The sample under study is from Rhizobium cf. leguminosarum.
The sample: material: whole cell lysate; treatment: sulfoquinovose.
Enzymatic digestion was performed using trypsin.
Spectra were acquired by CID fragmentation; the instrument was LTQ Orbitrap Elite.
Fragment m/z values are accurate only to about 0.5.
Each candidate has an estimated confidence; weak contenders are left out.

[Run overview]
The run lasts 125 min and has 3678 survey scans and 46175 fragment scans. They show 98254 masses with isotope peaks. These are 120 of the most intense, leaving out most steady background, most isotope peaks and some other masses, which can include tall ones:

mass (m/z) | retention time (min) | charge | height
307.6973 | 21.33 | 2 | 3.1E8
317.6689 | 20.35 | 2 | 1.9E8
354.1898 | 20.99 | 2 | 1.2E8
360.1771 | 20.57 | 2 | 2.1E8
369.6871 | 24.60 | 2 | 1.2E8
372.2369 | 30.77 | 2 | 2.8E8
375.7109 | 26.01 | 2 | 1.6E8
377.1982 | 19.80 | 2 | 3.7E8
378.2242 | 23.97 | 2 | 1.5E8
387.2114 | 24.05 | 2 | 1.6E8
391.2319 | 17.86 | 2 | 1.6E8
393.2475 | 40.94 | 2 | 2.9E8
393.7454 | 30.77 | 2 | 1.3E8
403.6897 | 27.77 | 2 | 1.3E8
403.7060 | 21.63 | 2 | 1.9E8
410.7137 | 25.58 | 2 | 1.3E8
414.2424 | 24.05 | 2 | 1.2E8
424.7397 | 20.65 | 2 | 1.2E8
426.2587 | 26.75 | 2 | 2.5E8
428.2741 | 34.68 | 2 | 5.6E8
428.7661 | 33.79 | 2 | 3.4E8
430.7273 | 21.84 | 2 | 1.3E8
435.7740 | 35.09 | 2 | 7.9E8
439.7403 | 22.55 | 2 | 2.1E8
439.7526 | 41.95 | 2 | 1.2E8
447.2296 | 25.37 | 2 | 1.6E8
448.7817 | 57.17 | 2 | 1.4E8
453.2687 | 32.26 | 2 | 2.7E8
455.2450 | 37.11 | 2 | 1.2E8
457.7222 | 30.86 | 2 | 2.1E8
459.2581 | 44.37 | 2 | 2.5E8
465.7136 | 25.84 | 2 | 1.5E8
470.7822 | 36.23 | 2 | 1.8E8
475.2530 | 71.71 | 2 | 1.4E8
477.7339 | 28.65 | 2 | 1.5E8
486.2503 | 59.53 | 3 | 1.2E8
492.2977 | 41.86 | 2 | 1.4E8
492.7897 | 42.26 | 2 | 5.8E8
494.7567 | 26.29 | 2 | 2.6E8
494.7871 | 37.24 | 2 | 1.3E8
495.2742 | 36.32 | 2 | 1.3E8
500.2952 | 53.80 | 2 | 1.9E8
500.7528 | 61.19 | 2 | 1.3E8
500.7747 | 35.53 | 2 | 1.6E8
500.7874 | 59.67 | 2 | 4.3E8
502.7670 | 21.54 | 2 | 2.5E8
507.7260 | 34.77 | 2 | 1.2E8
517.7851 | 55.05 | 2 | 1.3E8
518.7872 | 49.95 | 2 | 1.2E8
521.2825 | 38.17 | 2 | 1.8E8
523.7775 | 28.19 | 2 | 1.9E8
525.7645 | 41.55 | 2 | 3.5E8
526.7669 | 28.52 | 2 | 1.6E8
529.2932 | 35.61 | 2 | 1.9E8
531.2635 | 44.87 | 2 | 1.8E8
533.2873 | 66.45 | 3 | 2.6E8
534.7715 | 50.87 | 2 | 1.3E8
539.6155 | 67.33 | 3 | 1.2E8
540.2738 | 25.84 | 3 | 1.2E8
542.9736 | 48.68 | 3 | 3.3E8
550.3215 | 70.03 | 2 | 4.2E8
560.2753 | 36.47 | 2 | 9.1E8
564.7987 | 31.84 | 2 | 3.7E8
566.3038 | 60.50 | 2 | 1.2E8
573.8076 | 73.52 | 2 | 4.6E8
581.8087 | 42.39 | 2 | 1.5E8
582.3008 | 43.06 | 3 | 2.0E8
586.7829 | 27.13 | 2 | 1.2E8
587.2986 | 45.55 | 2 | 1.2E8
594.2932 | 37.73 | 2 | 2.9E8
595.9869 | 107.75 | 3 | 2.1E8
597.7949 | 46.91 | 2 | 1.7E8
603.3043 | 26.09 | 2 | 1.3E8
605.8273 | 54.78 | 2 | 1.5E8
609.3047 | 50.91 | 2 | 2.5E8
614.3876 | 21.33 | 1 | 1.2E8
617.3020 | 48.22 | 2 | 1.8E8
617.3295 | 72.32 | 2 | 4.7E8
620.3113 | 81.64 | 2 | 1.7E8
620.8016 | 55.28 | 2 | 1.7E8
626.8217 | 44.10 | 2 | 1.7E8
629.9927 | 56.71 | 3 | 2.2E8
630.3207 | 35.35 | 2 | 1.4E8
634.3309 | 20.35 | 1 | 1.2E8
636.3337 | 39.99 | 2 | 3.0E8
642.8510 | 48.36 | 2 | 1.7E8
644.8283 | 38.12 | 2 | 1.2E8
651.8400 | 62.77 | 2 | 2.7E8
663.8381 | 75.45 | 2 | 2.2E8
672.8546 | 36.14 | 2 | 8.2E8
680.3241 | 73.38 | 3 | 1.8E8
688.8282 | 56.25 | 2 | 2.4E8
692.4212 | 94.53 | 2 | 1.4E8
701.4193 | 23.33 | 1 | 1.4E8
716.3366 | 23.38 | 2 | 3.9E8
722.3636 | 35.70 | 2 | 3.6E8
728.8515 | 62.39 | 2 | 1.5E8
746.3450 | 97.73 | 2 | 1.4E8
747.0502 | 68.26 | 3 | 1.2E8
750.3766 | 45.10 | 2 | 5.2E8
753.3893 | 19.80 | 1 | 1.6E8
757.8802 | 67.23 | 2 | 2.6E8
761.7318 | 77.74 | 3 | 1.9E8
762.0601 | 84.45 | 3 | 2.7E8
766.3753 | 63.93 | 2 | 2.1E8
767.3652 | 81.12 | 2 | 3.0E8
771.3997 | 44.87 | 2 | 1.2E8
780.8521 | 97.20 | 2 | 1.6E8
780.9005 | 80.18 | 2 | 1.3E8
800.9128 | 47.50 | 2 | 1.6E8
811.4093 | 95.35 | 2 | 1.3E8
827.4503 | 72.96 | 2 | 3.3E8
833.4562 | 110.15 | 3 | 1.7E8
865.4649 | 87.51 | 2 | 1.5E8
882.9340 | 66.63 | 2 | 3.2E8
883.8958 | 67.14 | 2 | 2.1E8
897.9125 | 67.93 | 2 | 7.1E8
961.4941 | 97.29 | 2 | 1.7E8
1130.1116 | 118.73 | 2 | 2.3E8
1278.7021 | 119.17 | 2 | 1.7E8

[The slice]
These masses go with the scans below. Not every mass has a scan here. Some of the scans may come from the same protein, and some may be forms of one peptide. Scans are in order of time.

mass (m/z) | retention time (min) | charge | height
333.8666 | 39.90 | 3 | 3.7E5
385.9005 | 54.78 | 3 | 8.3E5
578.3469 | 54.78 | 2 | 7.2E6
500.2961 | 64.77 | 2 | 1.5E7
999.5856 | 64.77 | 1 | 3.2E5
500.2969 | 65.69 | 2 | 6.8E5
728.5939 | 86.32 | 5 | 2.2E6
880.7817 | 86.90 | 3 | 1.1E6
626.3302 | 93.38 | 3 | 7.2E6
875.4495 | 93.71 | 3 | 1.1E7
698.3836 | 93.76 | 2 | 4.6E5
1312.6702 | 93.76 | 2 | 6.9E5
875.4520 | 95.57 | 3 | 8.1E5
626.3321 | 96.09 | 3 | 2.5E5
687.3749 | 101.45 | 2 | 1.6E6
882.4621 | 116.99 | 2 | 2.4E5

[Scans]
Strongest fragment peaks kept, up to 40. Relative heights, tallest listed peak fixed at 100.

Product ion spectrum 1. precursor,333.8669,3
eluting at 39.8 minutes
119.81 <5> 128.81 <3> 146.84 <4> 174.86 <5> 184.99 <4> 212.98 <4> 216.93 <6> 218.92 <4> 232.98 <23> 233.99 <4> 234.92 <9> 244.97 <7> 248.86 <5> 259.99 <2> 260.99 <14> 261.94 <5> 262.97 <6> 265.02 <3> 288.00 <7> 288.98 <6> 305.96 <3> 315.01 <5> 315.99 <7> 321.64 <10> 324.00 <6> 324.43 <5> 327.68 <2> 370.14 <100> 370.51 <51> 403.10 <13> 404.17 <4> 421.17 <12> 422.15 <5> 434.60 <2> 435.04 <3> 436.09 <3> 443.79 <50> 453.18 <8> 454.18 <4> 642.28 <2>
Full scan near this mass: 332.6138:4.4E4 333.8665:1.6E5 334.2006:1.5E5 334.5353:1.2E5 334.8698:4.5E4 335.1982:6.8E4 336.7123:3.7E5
Putative peptide: LFDAPVPLK
Posterior probability: 0.70
Lower-ranked matches: something unlisted 0.30
Protein: Nucleotidyltransferase family protein (ELH90_35450, A0A7M3DJ46, Rhizobium leguminosarum), if the peptide is right
Fragment matches: 232.98 a2 | 260.99 b2 | 370.14 y7++ | 443.79 y8++

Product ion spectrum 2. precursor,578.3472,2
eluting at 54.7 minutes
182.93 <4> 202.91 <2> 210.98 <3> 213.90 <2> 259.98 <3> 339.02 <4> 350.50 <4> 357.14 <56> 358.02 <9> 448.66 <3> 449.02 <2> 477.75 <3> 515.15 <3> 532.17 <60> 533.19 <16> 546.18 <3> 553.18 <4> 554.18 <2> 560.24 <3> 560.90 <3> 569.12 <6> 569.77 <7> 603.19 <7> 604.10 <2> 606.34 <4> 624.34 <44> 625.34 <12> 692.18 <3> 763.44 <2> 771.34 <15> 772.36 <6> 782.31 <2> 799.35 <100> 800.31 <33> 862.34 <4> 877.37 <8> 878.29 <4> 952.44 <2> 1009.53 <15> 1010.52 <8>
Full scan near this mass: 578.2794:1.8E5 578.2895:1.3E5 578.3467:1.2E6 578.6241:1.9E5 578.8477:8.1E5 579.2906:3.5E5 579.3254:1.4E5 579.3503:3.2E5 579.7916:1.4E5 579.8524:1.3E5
Putative peptide: RLFDAPVPLK
Posterior probability: 0.99
Protein: Nucleotidyltransferase family protein (ELH90_35450, A0A7M3DJ46, Rhizobium leguminosarum)
Fragment matches: 259.98 y2 | 357.14 y3 | 358.02 y3 isotope | 515.15 b4-NH3 | 532.17 b4 | 533.19 b4 isotope | 553.18 y5 | 603.19 b5 | 604.10 b5 isotope | 606.34 y6-H2O | 624.34 y6 | 625.34 y6 isotope | 771.34 a7 | 782.31 b7-NH3 | 799.35 b7 | 800.31 b7 isotope | 1009.53 b9 | 1010.52 b9 isotope

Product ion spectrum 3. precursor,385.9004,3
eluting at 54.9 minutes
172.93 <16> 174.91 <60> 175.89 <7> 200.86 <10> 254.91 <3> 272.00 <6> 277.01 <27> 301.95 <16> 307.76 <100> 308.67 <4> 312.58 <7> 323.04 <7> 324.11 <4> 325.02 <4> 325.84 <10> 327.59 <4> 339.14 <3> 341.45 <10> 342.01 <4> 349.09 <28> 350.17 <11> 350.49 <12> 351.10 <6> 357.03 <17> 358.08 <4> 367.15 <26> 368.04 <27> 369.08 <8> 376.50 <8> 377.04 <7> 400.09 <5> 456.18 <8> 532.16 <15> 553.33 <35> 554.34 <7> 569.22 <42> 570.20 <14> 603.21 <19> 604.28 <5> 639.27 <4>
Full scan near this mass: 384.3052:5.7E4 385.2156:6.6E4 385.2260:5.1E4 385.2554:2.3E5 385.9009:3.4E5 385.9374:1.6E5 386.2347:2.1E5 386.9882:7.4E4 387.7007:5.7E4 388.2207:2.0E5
The same neutral mass as scan 2, at another charge and at about the same time. Shared peaks include scan 2's b4, b5, y3 and y5.
Putative peptide: RLFDAPVPLK
Posterior probability: 0.90
Protein: Nucleotidyltransferase family protein (ELH90_35450, A0A7M3DJ46, Rhizobium leguminosarum)
Fragment matches: 277.01 y5++ | 301.95 b5++ | 312.58 y6++ | 339.14 y3-H2O | 350.49 b6++ | 357.03 y3 | 358.08 y3 isotope | 456.18 y4 | 532.16 b4 | 553.33 y5 | 554.34 y5 isotope | 603.21 b5 | 604.28 b5 isotope

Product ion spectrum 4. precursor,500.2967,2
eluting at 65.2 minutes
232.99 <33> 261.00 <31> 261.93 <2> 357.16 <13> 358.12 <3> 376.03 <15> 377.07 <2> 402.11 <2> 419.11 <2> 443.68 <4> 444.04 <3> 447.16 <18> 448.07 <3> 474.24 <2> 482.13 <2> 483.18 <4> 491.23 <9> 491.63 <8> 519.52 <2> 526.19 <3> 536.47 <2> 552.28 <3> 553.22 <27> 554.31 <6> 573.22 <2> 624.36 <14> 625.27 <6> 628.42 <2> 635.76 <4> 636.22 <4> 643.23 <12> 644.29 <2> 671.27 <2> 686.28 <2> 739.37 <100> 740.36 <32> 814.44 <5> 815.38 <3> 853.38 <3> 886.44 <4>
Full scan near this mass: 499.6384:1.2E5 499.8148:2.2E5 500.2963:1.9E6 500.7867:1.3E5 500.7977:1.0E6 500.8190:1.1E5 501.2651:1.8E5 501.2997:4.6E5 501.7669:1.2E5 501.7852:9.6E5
Against scan 3, the neutral mass is about 156.10 Da lighter. Recurring here: that scan's y3 and y5. Moved by the same mass: scan 3's b4 to 376.03 (b3 here), b5 to 447.16 (b4 here).
Putative peptide: LFDAPVPLK
Posterior probability: 0.99
Protein: Nucleotidyltransferase family protein (ELH90_35450, A0A7M3DJ46, Rhizobium leguminosarum)
Fragment matches: 232.99 a2 | 261.00 b2 | 357.16 y3 | 376.03 b3 | 377.07 b3 isotope | 419.11 a4 | 443.68 y8++ | 447.16 b4 | 448.07 b4 isotope | 491.23 precursor-H2O++ | 526.19 b5-H2O | 553.22 y5 | 554.31 y5 isotope | 624.36 y6 | 643.23 b6 | 644.29 b6 isotope | 739.37 y7 | 853.38 b8 | 886.44 y8

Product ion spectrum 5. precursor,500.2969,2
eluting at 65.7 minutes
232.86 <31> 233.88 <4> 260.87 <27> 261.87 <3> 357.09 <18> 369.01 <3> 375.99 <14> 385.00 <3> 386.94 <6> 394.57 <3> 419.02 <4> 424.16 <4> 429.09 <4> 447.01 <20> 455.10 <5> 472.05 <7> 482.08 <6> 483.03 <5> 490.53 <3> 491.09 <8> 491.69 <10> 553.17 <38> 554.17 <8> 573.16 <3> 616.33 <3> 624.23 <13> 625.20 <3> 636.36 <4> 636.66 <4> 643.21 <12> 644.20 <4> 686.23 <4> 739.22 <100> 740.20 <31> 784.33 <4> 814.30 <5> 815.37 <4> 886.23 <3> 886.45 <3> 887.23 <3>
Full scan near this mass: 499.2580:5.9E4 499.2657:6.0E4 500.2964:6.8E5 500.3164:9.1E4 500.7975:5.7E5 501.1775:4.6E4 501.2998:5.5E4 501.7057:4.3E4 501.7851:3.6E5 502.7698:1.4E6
Same precursor as scan 4. The peaks in common include that scan's b3, b4, b6, y3, y5, y6, y7 and y8.
Putative peptide: LFDAPVPLK
Posterior probability: 0.99
Protein: Nucleotidyltransferase family protein (ELH90_35450, A0A7M3DJ46, Rhizobium leguminosarum)
Fragment matches: 232.86 a2 | 260.87 b2 | 357.09 y3 | 375.99 b3 | 419.02 a4 | 429.09 b4-H2O | 447.01 b4 | 491.09 precursor-H2O++ | 553.17 y5 | 554.17 y5 isotope | 624.23 y6 | 643.21 b6 | 644.20 b6 isotope | 739.22 y7 | 886.23 y8

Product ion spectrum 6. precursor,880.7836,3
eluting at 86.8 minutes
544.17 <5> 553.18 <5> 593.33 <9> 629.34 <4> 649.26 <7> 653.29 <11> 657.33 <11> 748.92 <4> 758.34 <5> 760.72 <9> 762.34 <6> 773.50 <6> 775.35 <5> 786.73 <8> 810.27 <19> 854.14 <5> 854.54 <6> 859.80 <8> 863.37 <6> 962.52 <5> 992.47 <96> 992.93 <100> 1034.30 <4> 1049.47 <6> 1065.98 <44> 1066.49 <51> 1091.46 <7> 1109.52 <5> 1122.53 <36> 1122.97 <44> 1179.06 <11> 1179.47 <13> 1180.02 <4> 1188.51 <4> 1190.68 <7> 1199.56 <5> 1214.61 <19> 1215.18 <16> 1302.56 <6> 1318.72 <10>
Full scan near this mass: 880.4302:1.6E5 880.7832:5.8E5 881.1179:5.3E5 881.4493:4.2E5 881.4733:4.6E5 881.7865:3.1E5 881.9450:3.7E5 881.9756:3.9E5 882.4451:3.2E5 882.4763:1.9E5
Putative peptide: VLALLM(+15.99)PDQQGRPDEADFGDIVPK
Posterior probability: 0.90
Protein: Nucleotidyltransferase family protein (ELH90_35450, A0A7M3DJ46, Rhizobium leguminosarum)
Fragment matches: 657.33 b6 | 775.35 y7 | 786.73 y21+++ | 810.27 y22+++ | 992.93 y18++ | 1066.49 y19++ | 1122.97 y20++ | 1179.47 y21++ | 1188.51 y11-NH3 | 1214.61 y22++ | 1302.56 y12

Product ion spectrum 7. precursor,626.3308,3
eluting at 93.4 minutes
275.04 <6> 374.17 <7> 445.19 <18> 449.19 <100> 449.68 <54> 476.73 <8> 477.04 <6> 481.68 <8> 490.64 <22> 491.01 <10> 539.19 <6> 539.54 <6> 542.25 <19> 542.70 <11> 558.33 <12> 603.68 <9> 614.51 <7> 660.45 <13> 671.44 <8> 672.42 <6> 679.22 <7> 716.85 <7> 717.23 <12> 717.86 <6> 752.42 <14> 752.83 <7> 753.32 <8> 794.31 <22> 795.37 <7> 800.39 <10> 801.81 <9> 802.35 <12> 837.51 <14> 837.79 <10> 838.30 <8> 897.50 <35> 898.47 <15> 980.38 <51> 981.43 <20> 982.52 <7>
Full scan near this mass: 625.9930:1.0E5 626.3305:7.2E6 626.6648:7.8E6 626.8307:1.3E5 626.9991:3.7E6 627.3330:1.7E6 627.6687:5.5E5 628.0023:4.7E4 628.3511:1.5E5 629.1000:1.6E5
Putative peptide: LHAEDIDWPELLAVAGK
Posterior probability: 0.99
Protein: Nucleotidyltransferase family protein (ELH90_35450, A0A7M3DJ46, Rhizobium leguminosarum)
Fragment matches: 275.04 y3 | 374.17 y4 | 445.19 y5 | 449.19 y9++ | 481.68 b8-H2O++ | 490.64 b8++ | 539.19 b9++ | 542.25 y10++ | 558.33 y6 | 603.68 b10++ | 660.45 b11++ | 671.44 y7 | 679.22 b6 | 717.23 b12++ | 752.42 b13++ | 794.31 b7 | 795.37 b7 isotope | 800.39 y8 | 802.35 b14++ | 837.51 b15++ | 897.50 y9 | 898.47 y9 isotope | 980.38 b8 | 981.43 b8 isotope

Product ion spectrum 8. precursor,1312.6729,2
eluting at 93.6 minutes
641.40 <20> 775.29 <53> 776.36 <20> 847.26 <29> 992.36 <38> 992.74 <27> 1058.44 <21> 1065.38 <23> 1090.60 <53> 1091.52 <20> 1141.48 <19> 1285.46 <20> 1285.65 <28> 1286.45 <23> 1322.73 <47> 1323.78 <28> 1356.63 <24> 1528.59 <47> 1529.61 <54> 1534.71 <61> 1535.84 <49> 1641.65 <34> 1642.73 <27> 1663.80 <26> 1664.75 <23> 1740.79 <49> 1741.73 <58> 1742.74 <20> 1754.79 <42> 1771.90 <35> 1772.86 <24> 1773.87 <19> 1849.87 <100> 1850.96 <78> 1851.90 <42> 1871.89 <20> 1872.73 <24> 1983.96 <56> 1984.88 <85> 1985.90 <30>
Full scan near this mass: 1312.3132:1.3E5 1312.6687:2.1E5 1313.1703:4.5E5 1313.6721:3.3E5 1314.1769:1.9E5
Relative to scan 6, this peptide measures about 16.00 Da lighter. Shared peaks include scan 6's y7. Moved by the same mass, divided by the ion's charge: scan 6's b6 to 641.40, y19++ to 1058.44.
Putative peptide: VLALLMPDQQGRPDEADFGDIVPK
Posterior probability: 0.90
Protein: Nucleotidyltransferase family protein (ELH90_35450, A0A7M3DJ46, Rhizobium leguminosarum)
Fragment matches: 641.40 b6 | 775.29 y7 | 776.36 y7 isotope | 992.36 y18++ | 1058.44 y19++ | 1090.60 y10 | 1141.48 b21++ | 1285.65 y12-NH3 | 1286.45 y12-NH3 isotope | 1322.73 b12 | 1323.78 b12 isotope | 1534.71 b14 | 1535.84 b14 isotope | 1663.80 b15 | 1664.75 b15 isotope | 1754.79 y16-NH3 | 1771.90 y16 | 1772.86 y16 isotope | 1849.87 b17 | 1850.96 b17 isotope | 1983.96 y18

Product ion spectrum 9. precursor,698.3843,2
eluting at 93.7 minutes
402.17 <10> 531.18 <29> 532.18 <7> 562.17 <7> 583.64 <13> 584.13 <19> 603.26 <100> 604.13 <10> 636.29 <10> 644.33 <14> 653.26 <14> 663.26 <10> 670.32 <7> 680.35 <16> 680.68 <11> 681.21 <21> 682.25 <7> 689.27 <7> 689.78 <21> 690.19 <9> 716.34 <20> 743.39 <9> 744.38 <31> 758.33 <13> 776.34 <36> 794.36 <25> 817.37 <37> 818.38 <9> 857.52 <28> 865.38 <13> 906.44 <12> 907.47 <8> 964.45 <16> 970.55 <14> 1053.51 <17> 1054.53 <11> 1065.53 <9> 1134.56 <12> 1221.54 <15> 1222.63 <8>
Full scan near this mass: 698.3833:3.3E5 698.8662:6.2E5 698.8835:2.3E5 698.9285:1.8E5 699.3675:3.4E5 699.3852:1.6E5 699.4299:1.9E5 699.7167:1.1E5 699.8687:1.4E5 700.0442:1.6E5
Putative peptide: SAAIFYVLEQVR
Posterior probability: 0.99
Protein: Nucleotidyltransferase family protein (ELH90_35450, A0A7M3DJ46, Rhizobium leguminosarum)
Fragment matches: 402.17 y3 | 531.18 y4 | 532.18 y4 isotope | 644.33 y5 | 653.26 b6 | 689.27 precursor-H2O++ | 743.39 y6 | 865.38 b8 | 906.44 y7 | 907.47 y7 isotope | 1053.51 y8 | 1054.53 y8 isotope | 1221.54 b11 | 1222.63 b11 isotope

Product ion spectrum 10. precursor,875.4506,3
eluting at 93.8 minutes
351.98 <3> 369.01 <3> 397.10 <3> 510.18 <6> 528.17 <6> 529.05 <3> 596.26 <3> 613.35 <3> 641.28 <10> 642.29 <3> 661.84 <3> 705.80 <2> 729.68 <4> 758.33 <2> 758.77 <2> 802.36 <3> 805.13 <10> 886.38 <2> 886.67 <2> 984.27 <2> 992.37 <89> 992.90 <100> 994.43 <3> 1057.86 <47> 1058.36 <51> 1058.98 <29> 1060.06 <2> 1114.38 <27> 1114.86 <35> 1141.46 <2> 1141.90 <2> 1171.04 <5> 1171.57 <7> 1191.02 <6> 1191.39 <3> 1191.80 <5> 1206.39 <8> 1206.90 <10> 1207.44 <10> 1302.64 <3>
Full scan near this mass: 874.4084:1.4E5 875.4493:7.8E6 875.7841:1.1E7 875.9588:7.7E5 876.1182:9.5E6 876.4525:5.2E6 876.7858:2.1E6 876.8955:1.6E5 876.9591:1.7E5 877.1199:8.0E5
Same neutral mass as scan 8, at another charge and at about the same time. Recurring here: that scan's b6, b21++ and y19++.
Putative peptide: VLALLMPDQQGRPDEADFGDIVPK
Posterior probability: 0.90
Protein: Nucleotidyltransferase family protein (ELH90_35450, A0A7M3DJ46, Rhizobium leguminosarum)
Fragment matches: 397.10 b4 | 510.18 b5 | 641.28 b6 | 642.29 b6 isotope | 729.68 y13++ | 805.13 y22+++ | 886.38 y16++ | 992.90 y18++ | 1058.36 y19++ | 1114.86 y20++ | 1141.46 b21++ | 1171.04 y21++ | 1191.02 b22++ | 1206.90 y22++ | 1302.64 y12

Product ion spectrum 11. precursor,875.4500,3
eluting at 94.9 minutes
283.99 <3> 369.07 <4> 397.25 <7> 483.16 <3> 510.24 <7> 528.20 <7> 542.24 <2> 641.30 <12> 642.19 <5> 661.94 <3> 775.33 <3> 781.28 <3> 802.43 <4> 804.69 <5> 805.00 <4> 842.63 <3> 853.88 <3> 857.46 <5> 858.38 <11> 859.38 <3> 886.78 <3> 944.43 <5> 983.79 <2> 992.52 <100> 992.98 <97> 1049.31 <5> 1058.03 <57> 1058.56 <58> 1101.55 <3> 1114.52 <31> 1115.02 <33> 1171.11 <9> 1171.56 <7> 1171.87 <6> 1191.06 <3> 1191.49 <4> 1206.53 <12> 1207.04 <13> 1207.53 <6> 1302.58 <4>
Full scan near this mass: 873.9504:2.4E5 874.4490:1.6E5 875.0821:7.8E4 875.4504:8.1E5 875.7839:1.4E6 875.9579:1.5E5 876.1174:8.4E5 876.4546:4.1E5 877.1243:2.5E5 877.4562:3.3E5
Same precursor as scan 10. Shared peaks include that scan's b6, b22++, y12, y18++, y19++, y20++, y21++ and y22++.
Putative peptide: VLALLMPDQQGRPDEADFGDIVPK
Posterior probability: 0.90
Protein: Nucleotidyltransferase family protein (ELH90_35450, A0A7M3DJ46, Rhizobium leguminosarum)
Fragment matches: 283.99 b3 | 397.25 b4 | 510.24 b5 | 641.30 b6 | 642.19 b6 isotope | 775.33 y7 | 992.52 y18++ | 1058.03 y19++ | 1115.02 y20++ | 1171.11 y21++ | 1191.06 b22++ | 1207.04 y22++ | 1302.58 y12

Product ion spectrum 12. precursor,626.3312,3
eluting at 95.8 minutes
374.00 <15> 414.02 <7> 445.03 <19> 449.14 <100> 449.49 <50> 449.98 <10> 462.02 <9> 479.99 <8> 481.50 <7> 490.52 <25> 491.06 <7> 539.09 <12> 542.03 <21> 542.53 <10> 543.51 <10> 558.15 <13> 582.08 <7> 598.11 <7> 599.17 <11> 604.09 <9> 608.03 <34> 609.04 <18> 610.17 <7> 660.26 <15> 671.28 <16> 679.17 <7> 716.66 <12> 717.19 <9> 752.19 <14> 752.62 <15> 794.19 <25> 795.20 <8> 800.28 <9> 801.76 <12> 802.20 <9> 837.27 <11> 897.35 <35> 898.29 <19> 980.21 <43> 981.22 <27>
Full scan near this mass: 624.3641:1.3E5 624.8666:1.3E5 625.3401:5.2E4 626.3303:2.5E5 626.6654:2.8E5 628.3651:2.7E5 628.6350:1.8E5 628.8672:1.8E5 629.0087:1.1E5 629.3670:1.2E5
The same precursor as scan 7, but 2 min later. Shared peaks include that scan's y4, y5, y6, y7, y8, y9, y9++ and y10++.
Putative peptide: LHAEDIDWPELLAVAGK
Posterior probability: 0.99
Protein: Nucleotidyltransferase family protein (ELH90_35450, A0A7M3DJ46, Rhizobium leguminosarum)
Fragment matches: 374.00 y4 | 445.03 y5 | 449.14 y9++ | 481.50 b8-H2O++ | 490.52 b8++ | 539.09 b9++ | 542.03 y10++ | 558.15 y6 | 604.09 b10++ | 660.26 b11++ | 671.28 y7 | 679.17 b6 | 716.66 b12++ | 752.19 b13++ | 794.19 b7 | 795.20 b7 isotope | 800.28 y8 | 801.76 b14++ | 837.27 b15++ | 897.35 y9 | 898.29 y9 isotope | 980.21 b8 | 981.22 b8 isotope

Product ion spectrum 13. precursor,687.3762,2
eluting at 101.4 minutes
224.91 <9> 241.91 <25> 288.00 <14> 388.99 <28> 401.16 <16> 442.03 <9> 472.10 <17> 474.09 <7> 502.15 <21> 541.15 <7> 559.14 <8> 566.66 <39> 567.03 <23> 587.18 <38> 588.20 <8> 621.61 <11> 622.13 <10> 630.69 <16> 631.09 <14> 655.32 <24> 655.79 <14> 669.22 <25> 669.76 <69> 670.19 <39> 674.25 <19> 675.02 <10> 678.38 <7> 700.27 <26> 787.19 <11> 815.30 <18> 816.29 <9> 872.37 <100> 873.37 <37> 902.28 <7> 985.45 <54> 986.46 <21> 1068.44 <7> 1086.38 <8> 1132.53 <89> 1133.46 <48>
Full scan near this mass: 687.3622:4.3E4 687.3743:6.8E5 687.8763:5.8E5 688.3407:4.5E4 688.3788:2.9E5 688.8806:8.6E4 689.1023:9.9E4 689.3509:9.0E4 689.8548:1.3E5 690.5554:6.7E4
Putative peptide: LQM(+15.99)LGDIDALLR
Posterior probability: 0.99
Protein: Nucleotidyltransferase family protein (ELH90_35450, A0A7M3DJ46, Rhizobium leguminosarum)
Fragment matches: 224.91 b2-NH3 | 241.91 b2 | 288.00 y2 | 388.99 b3 | 401.16 y3 | 472.10 y4 | 474.09 a4 | 502.15 b4 | 541.15 b5-H2O | 559.14 b5 | 566.66 y10++ | 587.18 y5 | 588.20 y5 isotope | 630.69 y11++ | 674.25 b6 | 678.38 precursor-H2O++ | 700.27 y6 | 787.19 b7 | 815.30 y7 | 816.29 y7 isotope | 872.37 y8 | 873.37 y8 isotope | 902.28 b8 | 985.45 y9 | 986.46 y9 isotope | 1068.44 b10-H2O | 1086.38 b10 | 1132.53 y10 | 1133.46 y10 isotope

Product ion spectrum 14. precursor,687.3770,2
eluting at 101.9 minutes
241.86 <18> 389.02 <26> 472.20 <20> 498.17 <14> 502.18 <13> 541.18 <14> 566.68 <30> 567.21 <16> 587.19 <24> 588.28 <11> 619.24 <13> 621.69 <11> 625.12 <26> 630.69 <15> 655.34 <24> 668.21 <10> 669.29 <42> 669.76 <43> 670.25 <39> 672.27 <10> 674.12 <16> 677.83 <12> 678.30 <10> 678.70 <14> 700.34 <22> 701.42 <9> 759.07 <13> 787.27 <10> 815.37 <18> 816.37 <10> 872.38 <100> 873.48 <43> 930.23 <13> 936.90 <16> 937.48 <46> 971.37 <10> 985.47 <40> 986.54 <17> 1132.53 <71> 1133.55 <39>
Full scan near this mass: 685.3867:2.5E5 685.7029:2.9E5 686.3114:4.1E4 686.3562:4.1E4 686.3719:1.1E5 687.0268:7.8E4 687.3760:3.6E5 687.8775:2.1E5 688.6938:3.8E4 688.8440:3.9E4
The same precursor as scan 13. Shared peaks include scan 13's y5, y6, y7, y8, y9, y10, y10++ and y11++.
Putative peptide: LQM(+15.99)LGDIDALLR
Posterior probability: 0.99
Protein: Nucleotidyltransferase family protein (ELH90_35450, A0A7M3DJ46, Rhizobium leguminosarum)
Fragment matches: 389.02 b3 | 472.20 y4 | 502.18 b4 | 541.18 b5-H2O | 566.68 y10++ | 587.19 y5 | 588.28 y5 isotope | 630.69 y11++ | 674.12 b6 | 678.30 precursor-H2O++ | 700.34 y6 | 701.42 y6 isotope | 787.27 b7 | 815.37 y7 | 816.37 y7 isotope | 872.38 y8 | 873.48 y8 isotope | 985.47 y9 | 986.54 y9 isotope | 1132.53 y10 | 1133.55 y10 isotope

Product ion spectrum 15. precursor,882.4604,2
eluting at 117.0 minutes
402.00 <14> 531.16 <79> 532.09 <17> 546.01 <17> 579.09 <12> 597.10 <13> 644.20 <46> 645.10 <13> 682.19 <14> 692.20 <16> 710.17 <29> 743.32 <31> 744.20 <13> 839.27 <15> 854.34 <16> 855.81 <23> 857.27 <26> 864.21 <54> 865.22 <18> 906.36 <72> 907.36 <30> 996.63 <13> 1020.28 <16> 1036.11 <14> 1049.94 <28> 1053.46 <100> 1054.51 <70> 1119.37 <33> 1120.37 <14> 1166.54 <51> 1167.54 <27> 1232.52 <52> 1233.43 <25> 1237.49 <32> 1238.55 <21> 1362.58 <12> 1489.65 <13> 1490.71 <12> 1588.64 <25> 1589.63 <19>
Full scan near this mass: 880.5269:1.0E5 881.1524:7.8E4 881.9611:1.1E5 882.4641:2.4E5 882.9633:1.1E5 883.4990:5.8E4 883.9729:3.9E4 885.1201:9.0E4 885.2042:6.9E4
Putative peptide: YGFSAAIFYVLEQVR picked at isotope +1
Posterior probability: 0.99
Protein: Nucleotidyltransferase family protein (ELH90_35450, A0A7M3DJ46, Rhizobium leguminosarum)
Fragment matches: 402.00 y3 | 531.16 y4 | 532.09 y4 isotope | 579.09 b6-H2O | 597.10 b6 | 644.20 y5 | 645.10 y5 isotope | 682.19 a7 | 692.20 b7-H2O | 710.17 b7 | 743.32 y6 | 744.20 y6 isotope | 839.27 b8-H2O | 857.27 b8 | 906.36 y7 | 907.36 y7 isotope | 1020.28 b9 | 1053.46 y8 | 1054.51 y8 isotope | 1119.37 b10 | 1120.37 b10 isotope | 1166.54 y9 | 1167.54 y9 isotope | 1232.52 b11 | 1233.43 b11 isotope | 1237.49 y10 | 1238.55 y10 isotope | 1489.65 b13 | 1490.71 b13 isotope | 1588.64 b14 | 1589.63 b14 isotope

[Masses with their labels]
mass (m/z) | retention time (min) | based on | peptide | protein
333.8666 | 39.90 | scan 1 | LFDAPVPLK (uncertain) | Nucleotidyltransferase family protein (A0A7M3DJ46), if the peptide is right
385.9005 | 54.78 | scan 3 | RLFDAPVPLK | Nucleotidyltransferase family protein (A0A7M3DJ46)
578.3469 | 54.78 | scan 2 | RLFDAPVPLK | Nucleotidyltransferase family protein (A0A7M3DJ46)
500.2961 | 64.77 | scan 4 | LFDAPVPLK | Nucleotidyltransferase family protein (A0A7M3DJ46)
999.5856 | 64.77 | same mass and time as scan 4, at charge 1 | LFDAPVPLK | Nucleotidyltransferase family protein (A0A7M3DJ46)
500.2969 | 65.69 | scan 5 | LFDAPVPLK | Nucleotidyltransferase family protein (A0A7M3DJ46)
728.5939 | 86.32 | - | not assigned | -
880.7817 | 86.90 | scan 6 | VLALLM(+15.99)PDQQGRPDEADFGDIVPK | Nucleotidyltransferase family protein (A0A7M3DJ46)
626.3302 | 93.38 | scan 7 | LHAEDIDWPELLAVAGK | Nucleotidyltransferase family protein (A0A7M3DJ46)
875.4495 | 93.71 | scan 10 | VLALLMPDQQGRPDEADFGDIVPK | Nucleotidyltransferase family protein (A0A7M3DJ46)
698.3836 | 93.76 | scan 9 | SAAIFYVLEQVR | Nucleotidyltransferase family protein (A0A7M3DJ46)
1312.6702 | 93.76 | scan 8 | VLALLMPDQQGRPDEADFGDIVPK | Nucleotidyltransferase family protein (A0A7M3DJ46)
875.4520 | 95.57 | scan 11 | VLALLMPDQQGRPDEADFGDIVPK | Nucleotidyltransferase family protein (A0A7M3DJ46)
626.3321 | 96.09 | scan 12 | LHAEDIDWPELLAVAGK | Nucleotidyltransferase family protein (A0A7M3DJ46)
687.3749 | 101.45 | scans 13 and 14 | LQM(+15.99)LGDIDALLR | Nucleotidyltransferase family protein (A0A7M3DJ46)
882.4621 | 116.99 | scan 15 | YGFSAAIFYVLEQVR picked at isotope +1 | Nucleotidyltransferase family protein (A0A7M3DJ46)

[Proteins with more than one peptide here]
- Scans 2, 3, 4, 5, 6, 7, 8, 9, 10, 11, 12, 13, 14 and 15: 7 peptides of Nucleotidyltransferase family protein (ELH90_35450, A0A7M3DJ46, Rhizobium leguminosarum). These scans cover residues 281-358 of its 371 residues. Scan 1 may belong here too.